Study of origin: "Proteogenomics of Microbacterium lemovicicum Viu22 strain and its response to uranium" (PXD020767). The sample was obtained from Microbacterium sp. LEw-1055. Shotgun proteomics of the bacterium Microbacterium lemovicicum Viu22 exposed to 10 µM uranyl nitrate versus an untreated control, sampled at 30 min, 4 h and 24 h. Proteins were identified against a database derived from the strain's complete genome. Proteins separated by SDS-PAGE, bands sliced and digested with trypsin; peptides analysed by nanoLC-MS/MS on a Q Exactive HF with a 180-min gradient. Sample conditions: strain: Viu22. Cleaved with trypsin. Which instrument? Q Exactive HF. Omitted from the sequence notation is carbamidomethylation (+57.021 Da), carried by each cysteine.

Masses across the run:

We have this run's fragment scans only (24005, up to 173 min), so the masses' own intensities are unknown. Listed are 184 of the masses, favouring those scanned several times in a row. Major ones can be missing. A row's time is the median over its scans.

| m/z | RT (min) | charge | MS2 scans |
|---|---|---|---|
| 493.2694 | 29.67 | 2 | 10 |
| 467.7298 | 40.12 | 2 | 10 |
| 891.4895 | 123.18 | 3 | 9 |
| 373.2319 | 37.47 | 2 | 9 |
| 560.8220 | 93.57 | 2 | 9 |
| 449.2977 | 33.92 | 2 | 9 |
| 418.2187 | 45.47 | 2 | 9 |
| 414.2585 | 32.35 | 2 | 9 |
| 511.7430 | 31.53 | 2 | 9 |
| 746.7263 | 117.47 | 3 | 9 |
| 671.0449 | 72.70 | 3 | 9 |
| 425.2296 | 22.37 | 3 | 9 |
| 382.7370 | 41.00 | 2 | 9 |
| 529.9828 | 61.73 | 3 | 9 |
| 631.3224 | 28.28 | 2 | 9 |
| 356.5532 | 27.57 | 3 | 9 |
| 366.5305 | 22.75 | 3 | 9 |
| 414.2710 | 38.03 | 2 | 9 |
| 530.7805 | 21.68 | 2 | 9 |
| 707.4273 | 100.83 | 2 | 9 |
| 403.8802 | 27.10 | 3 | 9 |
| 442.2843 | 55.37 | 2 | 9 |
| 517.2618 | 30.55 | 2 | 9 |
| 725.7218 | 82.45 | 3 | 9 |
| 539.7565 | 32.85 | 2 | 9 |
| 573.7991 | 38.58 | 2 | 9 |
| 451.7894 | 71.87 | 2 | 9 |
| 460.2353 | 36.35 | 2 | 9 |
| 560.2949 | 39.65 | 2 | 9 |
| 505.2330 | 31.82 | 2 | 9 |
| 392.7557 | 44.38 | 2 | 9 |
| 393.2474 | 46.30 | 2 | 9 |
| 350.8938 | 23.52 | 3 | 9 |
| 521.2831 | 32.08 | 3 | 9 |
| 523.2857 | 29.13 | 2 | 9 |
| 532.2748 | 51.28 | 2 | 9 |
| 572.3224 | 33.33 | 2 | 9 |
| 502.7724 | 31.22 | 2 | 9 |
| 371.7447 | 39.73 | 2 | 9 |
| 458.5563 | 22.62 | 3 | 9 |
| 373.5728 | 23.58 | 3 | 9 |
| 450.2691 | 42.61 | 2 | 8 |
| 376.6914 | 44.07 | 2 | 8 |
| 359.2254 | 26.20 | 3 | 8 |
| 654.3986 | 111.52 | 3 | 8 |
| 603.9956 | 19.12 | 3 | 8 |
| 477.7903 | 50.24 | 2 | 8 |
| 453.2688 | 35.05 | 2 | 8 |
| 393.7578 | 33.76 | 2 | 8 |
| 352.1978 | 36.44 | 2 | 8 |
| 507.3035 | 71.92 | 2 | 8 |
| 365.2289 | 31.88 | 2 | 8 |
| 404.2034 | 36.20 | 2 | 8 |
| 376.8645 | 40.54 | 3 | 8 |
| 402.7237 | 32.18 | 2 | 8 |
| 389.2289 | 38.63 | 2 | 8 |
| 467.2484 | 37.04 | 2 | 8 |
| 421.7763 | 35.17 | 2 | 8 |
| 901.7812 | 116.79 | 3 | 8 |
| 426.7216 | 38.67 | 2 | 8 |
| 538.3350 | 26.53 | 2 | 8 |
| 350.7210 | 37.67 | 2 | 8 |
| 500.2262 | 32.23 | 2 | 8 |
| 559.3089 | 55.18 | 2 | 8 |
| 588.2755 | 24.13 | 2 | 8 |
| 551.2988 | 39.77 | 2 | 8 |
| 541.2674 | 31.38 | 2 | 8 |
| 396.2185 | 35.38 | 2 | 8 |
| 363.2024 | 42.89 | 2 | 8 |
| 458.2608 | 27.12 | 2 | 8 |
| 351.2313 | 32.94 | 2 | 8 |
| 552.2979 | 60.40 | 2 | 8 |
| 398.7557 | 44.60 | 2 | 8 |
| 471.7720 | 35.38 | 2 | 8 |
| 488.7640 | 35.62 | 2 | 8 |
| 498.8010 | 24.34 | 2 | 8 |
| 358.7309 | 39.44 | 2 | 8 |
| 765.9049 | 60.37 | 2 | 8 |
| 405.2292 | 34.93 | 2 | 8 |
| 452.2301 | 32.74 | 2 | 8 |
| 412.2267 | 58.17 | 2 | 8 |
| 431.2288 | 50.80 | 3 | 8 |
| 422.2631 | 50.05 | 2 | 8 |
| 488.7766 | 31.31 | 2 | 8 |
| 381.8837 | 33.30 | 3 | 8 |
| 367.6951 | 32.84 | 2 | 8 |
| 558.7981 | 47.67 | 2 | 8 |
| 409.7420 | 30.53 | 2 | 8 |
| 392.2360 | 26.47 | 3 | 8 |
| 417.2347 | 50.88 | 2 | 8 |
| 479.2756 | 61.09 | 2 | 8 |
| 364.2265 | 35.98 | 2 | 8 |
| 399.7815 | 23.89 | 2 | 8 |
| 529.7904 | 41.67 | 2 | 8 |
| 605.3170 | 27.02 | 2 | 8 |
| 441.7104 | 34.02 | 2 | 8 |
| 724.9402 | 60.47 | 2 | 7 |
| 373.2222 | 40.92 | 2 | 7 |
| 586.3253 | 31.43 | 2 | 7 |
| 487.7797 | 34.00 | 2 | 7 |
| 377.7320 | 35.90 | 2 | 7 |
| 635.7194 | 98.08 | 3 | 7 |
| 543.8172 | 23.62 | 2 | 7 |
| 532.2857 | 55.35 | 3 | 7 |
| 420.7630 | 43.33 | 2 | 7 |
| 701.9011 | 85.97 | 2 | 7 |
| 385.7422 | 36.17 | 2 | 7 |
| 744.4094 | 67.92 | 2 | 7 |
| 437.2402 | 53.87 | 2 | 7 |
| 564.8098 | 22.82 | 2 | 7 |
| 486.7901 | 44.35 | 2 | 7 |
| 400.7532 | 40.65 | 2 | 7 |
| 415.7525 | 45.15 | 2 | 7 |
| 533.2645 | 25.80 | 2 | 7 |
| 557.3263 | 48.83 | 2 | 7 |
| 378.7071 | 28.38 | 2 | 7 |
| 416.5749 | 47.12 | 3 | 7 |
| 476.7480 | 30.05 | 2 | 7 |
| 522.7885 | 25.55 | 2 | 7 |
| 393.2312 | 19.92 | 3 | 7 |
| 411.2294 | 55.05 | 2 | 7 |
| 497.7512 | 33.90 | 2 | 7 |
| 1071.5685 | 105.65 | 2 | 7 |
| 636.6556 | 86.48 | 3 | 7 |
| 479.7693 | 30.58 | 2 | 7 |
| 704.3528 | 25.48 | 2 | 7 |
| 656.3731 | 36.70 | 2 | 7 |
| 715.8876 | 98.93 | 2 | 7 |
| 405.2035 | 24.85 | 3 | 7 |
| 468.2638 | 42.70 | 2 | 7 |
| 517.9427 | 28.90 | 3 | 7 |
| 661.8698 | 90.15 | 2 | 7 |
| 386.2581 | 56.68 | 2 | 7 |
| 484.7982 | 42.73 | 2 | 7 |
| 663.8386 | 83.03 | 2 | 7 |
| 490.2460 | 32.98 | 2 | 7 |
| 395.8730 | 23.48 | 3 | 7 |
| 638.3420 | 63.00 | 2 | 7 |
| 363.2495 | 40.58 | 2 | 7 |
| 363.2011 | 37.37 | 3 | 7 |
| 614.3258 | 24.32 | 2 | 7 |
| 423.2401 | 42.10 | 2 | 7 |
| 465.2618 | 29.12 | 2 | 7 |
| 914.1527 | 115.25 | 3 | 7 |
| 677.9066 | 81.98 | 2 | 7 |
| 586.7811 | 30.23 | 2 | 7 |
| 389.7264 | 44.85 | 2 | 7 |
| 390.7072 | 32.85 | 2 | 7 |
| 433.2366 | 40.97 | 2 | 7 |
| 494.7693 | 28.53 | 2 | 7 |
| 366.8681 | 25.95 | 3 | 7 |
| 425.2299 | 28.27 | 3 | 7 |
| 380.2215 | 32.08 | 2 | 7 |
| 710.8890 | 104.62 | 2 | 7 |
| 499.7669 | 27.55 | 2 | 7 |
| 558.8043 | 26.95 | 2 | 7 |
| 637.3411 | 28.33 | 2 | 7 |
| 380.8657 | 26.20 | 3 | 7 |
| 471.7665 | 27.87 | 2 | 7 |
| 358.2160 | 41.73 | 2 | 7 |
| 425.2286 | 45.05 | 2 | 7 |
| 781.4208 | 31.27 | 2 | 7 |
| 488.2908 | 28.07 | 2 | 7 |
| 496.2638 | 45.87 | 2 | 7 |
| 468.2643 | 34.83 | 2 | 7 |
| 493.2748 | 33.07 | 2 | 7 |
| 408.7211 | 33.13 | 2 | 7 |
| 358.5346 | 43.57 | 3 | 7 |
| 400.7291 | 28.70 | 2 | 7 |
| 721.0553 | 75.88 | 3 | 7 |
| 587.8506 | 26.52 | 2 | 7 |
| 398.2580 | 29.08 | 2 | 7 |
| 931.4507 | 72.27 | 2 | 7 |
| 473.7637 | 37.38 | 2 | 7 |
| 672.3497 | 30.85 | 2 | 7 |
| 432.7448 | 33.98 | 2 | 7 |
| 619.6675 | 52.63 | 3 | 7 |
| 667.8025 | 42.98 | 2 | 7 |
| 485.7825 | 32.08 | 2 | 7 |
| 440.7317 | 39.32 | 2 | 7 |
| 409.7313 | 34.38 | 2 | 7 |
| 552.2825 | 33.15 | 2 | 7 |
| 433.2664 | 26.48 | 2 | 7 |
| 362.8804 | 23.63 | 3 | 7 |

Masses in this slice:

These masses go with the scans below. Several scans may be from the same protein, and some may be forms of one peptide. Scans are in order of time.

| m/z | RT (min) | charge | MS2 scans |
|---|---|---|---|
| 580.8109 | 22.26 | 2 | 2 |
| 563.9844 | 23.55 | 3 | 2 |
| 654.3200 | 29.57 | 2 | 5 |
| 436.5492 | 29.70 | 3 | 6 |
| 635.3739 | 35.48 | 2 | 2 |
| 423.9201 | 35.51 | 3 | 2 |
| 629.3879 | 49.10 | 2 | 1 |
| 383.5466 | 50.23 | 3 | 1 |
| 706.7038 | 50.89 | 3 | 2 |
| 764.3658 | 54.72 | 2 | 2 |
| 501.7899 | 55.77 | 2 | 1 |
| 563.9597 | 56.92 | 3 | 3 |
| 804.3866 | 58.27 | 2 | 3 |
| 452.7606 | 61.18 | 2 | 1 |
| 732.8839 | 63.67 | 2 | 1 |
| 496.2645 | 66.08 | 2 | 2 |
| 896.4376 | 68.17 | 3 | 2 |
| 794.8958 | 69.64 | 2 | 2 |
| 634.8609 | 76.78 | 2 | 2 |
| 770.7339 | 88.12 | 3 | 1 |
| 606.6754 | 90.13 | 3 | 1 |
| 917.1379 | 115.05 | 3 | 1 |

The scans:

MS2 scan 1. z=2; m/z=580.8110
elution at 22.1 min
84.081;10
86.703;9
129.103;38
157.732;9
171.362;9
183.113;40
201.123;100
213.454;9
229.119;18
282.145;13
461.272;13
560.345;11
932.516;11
Top hit: EVASDVVDKAK - probable
What each peak is:
m/z 84.081: imm. K-NH3
m/z 129.103: y1-H2O
m/z 201.123: a2
m/z 229.119: b2
m/z 282.145: b3-H2O
m/z 461.272: y4
m/z 560.345: y5
m/z 932.516: y9

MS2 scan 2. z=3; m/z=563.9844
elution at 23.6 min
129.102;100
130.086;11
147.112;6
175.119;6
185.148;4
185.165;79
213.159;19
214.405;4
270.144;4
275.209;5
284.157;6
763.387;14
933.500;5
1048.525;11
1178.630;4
Top hit: IVSTLKDGISSENAKK - possible or IVSTIKDGISSENAKK - possible
Mass alone cannot separate the I and L versions.
Protein: YajQ family cyclic di-GMP-binding protein (NMQ05_14680, A0ACD4B4C5, Microbacterium maritypicum)
What each peak is (top candidate):
m/z 129.102: y1-H2O
m/z 130.086: y1-NH3
m/z 147.112: y1
m/z 185.165: a2
m/z 213.159: b2
m/z 275.209: y2
m/z 763.387: y7
m/z 933.500: y9
m/z 1048.525: y10

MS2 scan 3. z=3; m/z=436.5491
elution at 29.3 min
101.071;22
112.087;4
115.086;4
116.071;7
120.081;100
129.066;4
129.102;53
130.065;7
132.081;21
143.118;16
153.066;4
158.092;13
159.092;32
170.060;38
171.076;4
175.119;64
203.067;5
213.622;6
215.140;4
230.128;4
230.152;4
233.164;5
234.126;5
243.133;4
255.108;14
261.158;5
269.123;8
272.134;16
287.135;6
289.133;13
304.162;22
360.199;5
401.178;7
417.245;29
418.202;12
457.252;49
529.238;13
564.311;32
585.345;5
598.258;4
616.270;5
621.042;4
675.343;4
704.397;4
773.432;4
Top hit: DREQSQFLER - confident
What each peak is:
m/z 101.071: imm. Q
m/z 112.087: imm. R-NH3
m/z 120.081: imm. F
m/z 158.092: y1-NH3
m/z 175.119: y1
m/z 215.140: internal-LE-CO
m/z 233.164: internal-FL-CO
m/z 243.133: internal-LE
m/z 255.108: b2-NH3
m/z 261.158: internal-FL
m/z 272.134: b2
m/z 287.135: y2-NH3
m/z 304.162: y2
m/z 401.178: b3
m/z 417.245: y3
m/z 529.238: b4
m/z 564.311: y4
m/z 598.258: b5-H2O
m/z 616.270: b5
m/z 675.343: y5-NH3

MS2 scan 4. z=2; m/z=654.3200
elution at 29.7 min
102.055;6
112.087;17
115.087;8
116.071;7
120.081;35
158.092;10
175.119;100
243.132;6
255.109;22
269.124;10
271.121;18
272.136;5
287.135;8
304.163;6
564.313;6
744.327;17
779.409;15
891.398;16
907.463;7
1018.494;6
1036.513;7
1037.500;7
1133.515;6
Same neutral mass as scan 3, at another charge and at about the same time. Shared peaks include that scan's b2, y1, y2 and y4.
Top hit: DREQSQFLER - confident
What each peak is:
m/z 102.055: imm. E
m/z 112.087: imm. R-NH3
m/z 120.081: imm. F
m/z 158.092: y1-NH3
m/z 175.119: y1
m/z 243.132: internal-LE
m/z 255.109: b2-NH3
m/z 272.136: b2
m/z 287.135: y2-NH3
m/z 304.163: y2
m/z 564.313: y4
m/z 744.327: b6
m/z 779.409: y6
m/z 891.398: b7
m/z 907.463: y7
m/z 1018.494: y8-H2O
m/z 1036.513: y8
m/z 1133.515: b9

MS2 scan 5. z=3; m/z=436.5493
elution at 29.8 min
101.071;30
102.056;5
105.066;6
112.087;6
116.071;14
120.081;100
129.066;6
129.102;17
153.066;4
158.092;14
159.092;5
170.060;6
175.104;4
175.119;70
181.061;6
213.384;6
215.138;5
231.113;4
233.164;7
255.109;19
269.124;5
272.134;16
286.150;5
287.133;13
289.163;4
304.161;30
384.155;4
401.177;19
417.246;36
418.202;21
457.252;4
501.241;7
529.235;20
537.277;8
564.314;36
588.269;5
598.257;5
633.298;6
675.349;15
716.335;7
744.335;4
The same precursor as scan 3. The peaks in common include scan 3's b2, b3, b4, y1, y2, y3 and y4.
Top hit: DREQSQFLER - confident
What each peak is:
m/z 101.071: imm. Q
m/z 102.056: imm. E
m/z 112.087: imm. R-NH3
m/z 120.081: imm. F
m/z 158.092: y1-NH3
m/z 175.119: y1
m/z 255.109: b2-NH3
m/z 272.134: b2
m/z 286.150: y2-H2O
m/z 287.133: y2-NH3
m/z 304.161: y2
m/z 384.155: b3-NH3
m/z 401.177: b3
m/z 417.246: y3
m/z 501.241: a4
m/z 529.235: b4
m/z 564.314: y4
m/z 598.257: b5-H2O
m/z 675.349: y5-NH3
m/z 716.335: a6
m/z 744.335: b6

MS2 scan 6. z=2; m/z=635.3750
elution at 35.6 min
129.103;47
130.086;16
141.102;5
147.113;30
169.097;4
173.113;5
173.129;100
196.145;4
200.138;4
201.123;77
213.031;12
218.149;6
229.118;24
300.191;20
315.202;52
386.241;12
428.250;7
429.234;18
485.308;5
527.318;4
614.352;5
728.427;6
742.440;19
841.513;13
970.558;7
Top hit: SLVEVKEVAPAK - confident
What each peak is:
m/z 129.103: y1-H2O
m/z 130.086: y1-NH3
m/z 141.102: internal-AP-CO
m/z 147.113: y1
m/z 169.097: internal-AP
m/z 173.129: a2
m/z 200.138: y2-H2O
m/z 201.123: b2
m/z 218.149: y2
m/z 229.118: internal-VE
m/z 300.191: b3
m/z 315.202: y3
m/z 386.241: y4
m/z 428.250: internal-KEVA
m/z 429.234: b4
m/z 485.308: y5
m/z 614.352: y6
m/z 742.440: y7
m/z 841.513: y8
m/z 970.558: y9

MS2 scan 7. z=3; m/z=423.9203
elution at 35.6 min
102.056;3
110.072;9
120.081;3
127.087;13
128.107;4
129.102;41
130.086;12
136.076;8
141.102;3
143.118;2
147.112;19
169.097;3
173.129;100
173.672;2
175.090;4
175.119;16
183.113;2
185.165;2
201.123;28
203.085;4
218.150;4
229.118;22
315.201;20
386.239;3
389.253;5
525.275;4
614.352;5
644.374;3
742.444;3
Same neutral mass as scan 6, at another charge and at about the same time. The peaks in common include that scan's b2, y1, y2, y3, y4, y6 and y7.
Top hit: SLVEVKEVAPAK - confident
What each peak is:
m/z 102.056: imm. E
m/z 129.102: y1-H2O
m/z 130.086: y1-NH3
m/z 141.102: internal-AP-CO
m/z 147.112: y1
m/z 169.097: internal-AP
m/z 173.129: a2
m/z 183.113: b2-H2O
m/z 201.123: b2
m/z 218.150: y2
m/z 229.118: internal-VE
m/z 315.201: y3
m/z 386.239: y4
m/z 614.352: y6
m/z 742.444: y7

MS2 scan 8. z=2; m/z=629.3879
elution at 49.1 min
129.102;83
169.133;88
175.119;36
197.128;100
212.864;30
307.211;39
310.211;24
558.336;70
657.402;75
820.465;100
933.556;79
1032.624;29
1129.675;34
Top hit: KPVLYVGGGVIR - confident
Protein: a variant or close relative of Acetolactate synthase (RSA3_10065, A0A147F774, Microbacterium testaceum)
What each peak is:
m/z 169.133: internal-PV-CO
m/z 175.119: y1
m/z 197.128: internal-PV
m/z 307.211: b3-H2O
m/z 310.211: internal-PVL
m/z 558.336: y6
m/z 657.402: y7
m/z 820.465: y8
m/z 933.556: y9
m/z 1032.624: y10
m/z 1129.675: y11

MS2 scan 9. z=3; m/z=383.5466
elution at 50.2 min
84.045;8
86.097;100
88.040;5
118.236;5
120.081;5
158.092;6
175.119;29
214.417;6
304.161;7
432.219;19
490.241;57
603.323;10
Top hit: RAFDLLQER selected as M+1 - confident
Protein: Succinate-semialdehyde dehydrogenase (RSA3_17190, A0A147F2Q1, Microbacterium testaceum)
What each peak is:
m/z 84.045: imm. E-H2O
m/z 86.097: imm. L/I
m/z 88.040: imm. D
m/z 120.081: imm. F
m/z 158.092: y1-NH3
m/z 175.119: y1
m/z 304.161: y2
m/z 432.219: y3
m/z 490.241: b4
m/z 603.323: b5

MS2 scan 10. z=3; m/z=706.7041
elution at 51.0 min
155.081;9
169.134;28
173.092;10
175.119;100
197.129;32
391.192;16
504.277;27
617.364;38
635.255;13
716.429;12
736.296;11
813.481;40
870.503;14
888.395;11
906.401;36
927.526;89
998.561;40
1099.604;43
Top hit: GSHSEHTVAITAGGPVILTDR - confident
What each peak is:
m/z 155.081: internal-GP
m/z 169.134: internal-PV-CO
m/z 173.092: internal-TA
m/z 175.119: y1
m/z 197.129: internal-PV
m/z 391.192: y3
m/z 504.277: y4
m/z 617.364: y5
m/z 635.255: b6
m/z 716.429: y6
m/z 736.296: b7
m/z 813.481: y7
m/z 870.503: y8
m/z 888.395: b9-H2O
m/z 906.401: b9
m/z 927.526: y9
m/z 998.561: y10
m/z 1099.604: y11

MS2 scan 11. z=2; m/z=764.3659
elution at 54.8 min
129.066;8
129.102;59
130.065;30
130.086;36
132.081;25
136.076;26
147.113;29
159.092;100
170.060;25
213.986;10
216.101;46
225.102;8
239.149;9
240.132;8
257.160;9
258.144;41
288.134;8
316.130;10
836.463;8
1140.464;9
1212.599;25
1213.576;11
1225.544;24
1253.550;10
Top hit: WENFDREYLQK - confident
What each peak is:
m/z 129.102: y1-H2O
m/z 130.086: y1-NH3
m/z 136.076: imm. Y
m/z 147.113: y1
m/z 159.092: imm. W
m/z 257.160: y2-H2O
m/z 258.144: y2-NH3
m/z 288.134: a2
m/z 316.130: b2
m/z 836.463: y6
m/z 1140.464: b8
m/z 1212.599: y9
m/z 1253.550: b9

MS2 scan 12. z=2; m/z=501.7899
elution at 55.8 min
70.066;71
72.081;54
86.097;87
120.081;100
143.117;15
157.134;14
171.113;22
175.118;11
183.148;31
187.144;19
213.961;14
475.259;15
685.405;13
Top hit: VAFPLAQTR - confident
What each peak is:
m/z 70.066: imm. P
m/z 72.081: imm. V
m/z 86.097: imm. L/I
m/z 120.081: imm. F
m/z 143.117: a2
m/z 171.113: b2
m/z 175.118: y1
m/z 475.259: y4
m/z 685.405: y6

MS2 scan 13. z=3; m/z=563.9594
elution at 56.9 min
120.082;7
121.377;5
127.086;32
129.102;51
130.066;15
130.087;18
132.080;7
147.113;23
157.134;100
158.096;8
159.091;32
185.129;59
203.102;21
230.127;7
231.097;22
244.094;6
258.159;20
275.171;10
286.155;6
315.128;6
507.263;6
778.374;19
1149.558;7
Top hit: ALVWAGDAKGDVTMGAK - probable
What each peak is:
m/z 129.102: y1-H2O
m/z 130.087: y1-NH3
m/z 147.113: y1
m/z 157.134: a2
m/z 159.091: imm. W
m/z 185.129: b2
m/z 244.094: internal-AGD
m/z 258.159: internal-VW-CO
m/z 275.171: y3
m/z 286.155: internal-VW
m/z 315.128: internal-AGDA
m/z 507.263: y5
m/z 778.374: y8
m/z 1149.558: y12

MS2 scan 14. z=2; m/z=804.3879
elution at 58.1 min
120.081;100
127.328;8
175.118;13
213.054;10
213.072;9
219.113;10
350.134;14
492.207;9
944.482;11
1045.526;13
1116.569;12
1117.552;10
Top hit: SDFAAATDVEQGQLR - probable
What each peak is:
m/z 120.081: imm. F
m/z 175.118: y1
m/z 219.113: internal-FA
m/z 350.134: b3
m/z 492.207: b5
m/z 944.482: y8
m/z 1045.526: y9
m/z 1116.569: y10

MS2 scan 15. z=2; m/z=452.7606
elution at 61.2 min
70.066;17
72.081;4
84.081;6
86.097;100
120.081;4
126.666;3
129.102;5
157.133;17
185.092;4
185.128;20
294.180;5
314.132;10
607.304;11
Top hit: LAIPSEFK - probable
What each peak is:
m/z 70.066: imm. P
m/z 84.081: imm. K-NH3
m/z 86.097: imm. L/I
m/z 120.081: imm. F
m/z 129.102: y1-H2O
m/z 157.133: a2
m/z 185.092: internal-PS
m/z 185.128: b2
m/z 294.180: y2
m/z 314.132: internal-PSE
m/z 607.304: y5

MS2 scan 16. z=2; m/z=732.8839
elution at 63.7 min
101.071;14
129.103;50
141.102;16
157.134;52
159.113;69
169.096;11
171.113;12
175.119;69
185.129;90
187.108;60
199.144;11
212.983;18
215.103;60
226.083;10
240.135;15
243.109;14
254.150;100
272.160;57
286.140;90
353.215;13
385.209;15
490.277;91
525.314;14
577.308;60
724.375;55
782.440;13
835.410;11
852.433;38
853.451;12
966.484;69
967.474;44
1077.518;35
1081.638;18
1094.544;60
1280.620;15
Top hit: LASVQNQFSPAFR - confident
What each peak is:
m/z 101.071: imm. Q
m/z 141.102: internal-PA-CO
m/z 157.134: a2
m/z 159.113: internal-SV-CO
m/z 169.096: internal-PA
m/z 175.119: y1
m/z 185.129: b2
m/z 187.108: internal-SV
m/z 243.109: internal-QN
m/z 254.150: b3-H2O
m/z 272.160: b3
m/z 353.215: b4-H2O
m/z 490.277: y4
m/z 577.308: y5
m/z 724.375: y6
m/z 835.410: y7-NH3
m/z 852.433: y7
m/z 966.484: y8
m/z 1077.518: y9-NH3
m/z 1094.544: y9
m/z 1280.620: y11
Probably co-isolated: DVAVVTVGSIHAGLK [z=2] - b2 215.103, b3 286.140, b4 385.209, y5 525.314, y11 1081.638

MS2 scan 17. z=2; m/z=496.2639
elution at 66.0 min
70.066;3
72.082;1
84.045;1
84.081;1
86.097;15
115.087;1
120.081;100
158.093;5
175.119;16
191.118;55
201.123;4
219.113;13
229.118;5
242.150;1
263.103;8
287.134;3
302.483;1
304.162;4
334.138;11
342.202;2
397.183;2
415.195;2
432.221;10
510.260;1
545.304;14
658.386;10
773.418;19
Top hit: AFDLLQER - confident
Protein: Succinate-semialdehyde dehydrogenase (RSA3_17190, A0A147F2Q1, Microbacterium testaceum)
What each peak is:
m/z 84.045: imm. E-H2O
m/z 86.097: imm. L/I
m/z 120.081: imm. F
m/z 158.093: y1-NH3
m/z 175.119: y1
m/z 191.118: a2
m/z 201.123: internal-DL-CO
m/z 219.113: b2
m/z 229.118: internal-DL
m/z 242.150: internal-LQ
m/z 263.103: internal-FD
m/z 287.134: y2-NH3
m/z 304.162: y2
m/z 334.138: b3
m/z 342.202: internal-DLL
m/z 415.195: y3-NH3
m/z 432.221: y3
m/z 545.304: y4
m/z 658.386: y5
m/z 773.418: y6

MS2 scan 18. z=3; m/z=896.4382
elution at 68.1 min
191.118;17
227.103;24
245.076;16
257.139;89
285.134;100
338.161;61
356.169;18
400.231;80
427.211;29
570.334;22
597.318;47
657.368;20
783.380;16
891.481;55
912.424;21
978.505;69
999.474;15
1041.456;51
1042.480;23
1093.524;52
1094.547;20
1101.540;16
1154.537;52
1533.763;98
Top hit: HFAAGIADEEIPETIDSPHSGLPAGR - confident
What each peak is:
m/z 227.103: internal-PE
m/z 245.076: internal-DE
m/z 257.139: a2
m/z 285.134: b2
m/z 338.161: b3-H2O
m/z 356.169: b3
m/z 400.231: y4
m/z 427.211: b4
m/z 570.334: y6
m/z 597.318: b6
m/z 657.368: y7
m/z 783.380: b8
m/z 891.481: y9
m/z 912.424: b9
m/z 978.505: y10
m/z 1041.456: b10
m/z 1093.524: y11
m/z 1154.537: b11
m/z 1533.763: y15

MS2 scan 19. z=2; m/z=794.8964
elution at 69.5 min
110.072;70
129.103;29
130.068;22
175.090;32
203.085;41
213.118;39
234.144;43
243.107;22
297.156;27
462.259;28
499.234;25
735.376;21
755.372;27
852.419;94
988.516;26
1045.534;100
Top hit: MAGNGIGPGVCILDSK - probable
What each peak is:
m/z 129.103: y1-H2O
m/z 175.090: a2
m/z 203.085: b2
m/z 234.144: y2
m/z 243.107: internal-AGN
m/z 462.259: y4
m/z 735.376: y6
m/z 988.516: y9
m/z 1045.534: y10

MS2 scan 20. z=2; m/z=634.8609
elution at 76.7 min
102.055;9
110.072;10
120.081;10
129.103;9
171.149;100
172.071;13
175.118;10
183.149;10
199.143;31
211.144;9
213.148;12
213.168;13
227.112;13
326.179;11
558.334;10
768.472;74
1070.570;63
Top hit: VVGGGMPLAALAGR - probable
What each peak is:
m/z 171.149: a2
m/z 172.071: internal-GGG
m/z 175.118: y1
m/z 183.149: internal-PL-CO
m/z 199.143: b2
m/z 211.144: internal-PL
m/z 558.334: y6
m/z 768.472: y8
m/z 1070.570: y12

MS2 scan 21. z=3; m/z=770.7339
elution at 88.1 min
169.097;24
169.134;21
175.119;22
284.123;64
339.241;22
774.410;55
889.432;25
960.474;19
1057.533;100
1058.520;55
Top hit: LGTIIDDSLEPVPADASAAEVAR - possible
What each peak is:
m/z 169.097: internal-PA
m/z 175.119: y1
m/z 284.123: internal-PAD
m/z 774.410: y8
m/z 889.432: y9
m/z 960.474: y10
m/z 1057.533: b10

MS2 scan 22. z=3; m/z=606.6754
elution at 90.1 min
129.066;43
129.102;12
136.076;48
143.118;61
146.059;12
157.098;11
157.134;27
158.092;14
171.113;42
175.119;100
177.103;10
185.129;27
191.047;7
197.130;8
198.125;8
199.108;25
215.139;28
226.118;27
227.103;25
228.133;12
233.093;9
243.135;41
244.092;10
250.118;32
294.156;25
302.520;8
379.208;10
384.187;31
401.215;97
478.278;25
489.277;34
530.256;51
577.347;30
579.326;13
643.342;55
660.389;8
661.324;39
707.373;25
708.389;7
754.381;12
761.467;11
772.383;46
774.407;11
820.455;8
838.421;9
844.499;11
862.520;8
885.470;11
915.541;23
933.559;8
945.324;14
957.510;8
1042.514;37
Top hit: ALVGHVLATALELEPER - confident
What each peak is:
m/z 129.102: internal-VG-CO
m/z 157.098: internal-VG
m/z 157.134: a2
m/z 158.092: y1-NH3
m/z 175.119: y1
m/z 185.129: b2
m/z 199.108: internal-EP-CO
m/z 215.139: internal-LE-CO
m/z 227.103: internal-EP
m/z 243.135: internal-LE
m/z 294.156: internal-VGH
m/z 384.187: y3-NH3
m/z 401.215: y3
m/z 478.278: b5
m/z 530.256: y4
m/z 577.347: b6
m/z 643.342: y5
m/z 754.381: y6-H2O
m/z 761.467: b8
m/z 772.383: y6
m/z 844.499: b9-H2O
m/z 862.520: b9
m/z 885.470: y7
m/z 915.541: b10-H2O
m/z 933.559: b10

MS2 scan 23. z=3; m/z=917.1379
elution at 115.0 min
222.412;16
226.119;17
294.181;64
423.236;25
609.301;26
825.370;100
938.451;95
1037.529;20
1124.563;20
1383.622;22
Top hit: GAPLTLSVAASEGVIDGSSVISEADTFR - probable
What each peak is:
m/z 226.119: b3
m/z 423.236: y3
m/z 609.301: y5
m/z 825.370: y7
m/z 938.451: y8
m/z 1037.529: y9
m/z 1124.563: y10

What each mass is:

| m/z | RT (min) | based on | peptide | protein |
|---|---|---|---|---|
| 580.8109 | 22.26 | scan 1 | EVASDVVDKAK | - |
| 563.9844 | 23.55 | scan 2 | IVSTLKDGISSENAKK (I or L uncertain) | YajQ family cyclic di-GMP-binding protein (A0ACD4B4C5) |
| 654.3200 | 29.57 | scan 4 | DREQSQFLER | - |
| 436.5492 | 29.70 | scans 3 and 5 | DREQSQFLER | - |
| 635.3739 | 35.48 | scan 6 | SLVEVKEVAPAK | - |
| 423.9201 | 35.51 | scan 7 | SLVEVKEVAPAK | - |
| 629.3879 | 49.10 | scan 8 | KPVLYVGGGVIR | a variant or close relative of Acetolactate synthase (A0A147F774) |
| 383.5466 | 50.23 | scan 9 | RAFDLLQER selected as M+1 | Succinate-semialdehyde dehydrogenase (A0A147F2Q1) |
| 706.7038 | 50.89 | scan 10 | GSHSEHTVAITAGGPVILTDR | - |
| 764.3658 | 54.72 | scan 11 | WENFDREYLQK | - |
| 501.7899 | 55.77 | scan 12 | VAFPLAQTR | - |
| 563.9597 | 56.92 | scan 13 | ALVWAGDAKGDVTMGAK | - |
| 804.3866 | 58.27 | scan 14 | SDFAAATDVEQGQLR | - |
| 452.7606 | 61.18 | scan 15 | LAIPSEFK | - |
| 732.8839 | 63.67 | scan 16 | LASVQNQFSPAFR | - |
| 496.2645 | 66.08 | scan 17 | AFDLLQER | Succinate-semialdehyde dehydrogenase (A0A147F2Q1) |
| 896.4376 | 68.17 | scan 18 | HFAAGIADEEIPETIDSPHSGLPAGR | - |
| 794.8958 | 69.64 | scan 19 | MAGNGIGPGVCILDSK | - |
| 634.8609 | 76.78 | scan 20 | VVGGGMPLAALAGR | - |
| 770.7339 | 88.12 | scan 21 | LGTIIDDSLEPVPADASAAEVAR (uncertain) | - |
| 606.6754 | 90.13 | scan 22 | ALVGHVLATALELEPER | - |
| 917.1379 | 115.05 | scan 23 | GAPLTLSVAASEGVIDGSSVISEADTFR | - |

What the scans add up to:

- Scans 9 and 17: 2 peptides of Succinate-semialdehyde dehydrogenase (RSA3_17190, A0A147F2Q1, Microbacterium testaceum). These scans cover residues 82-90 of its 490 residues.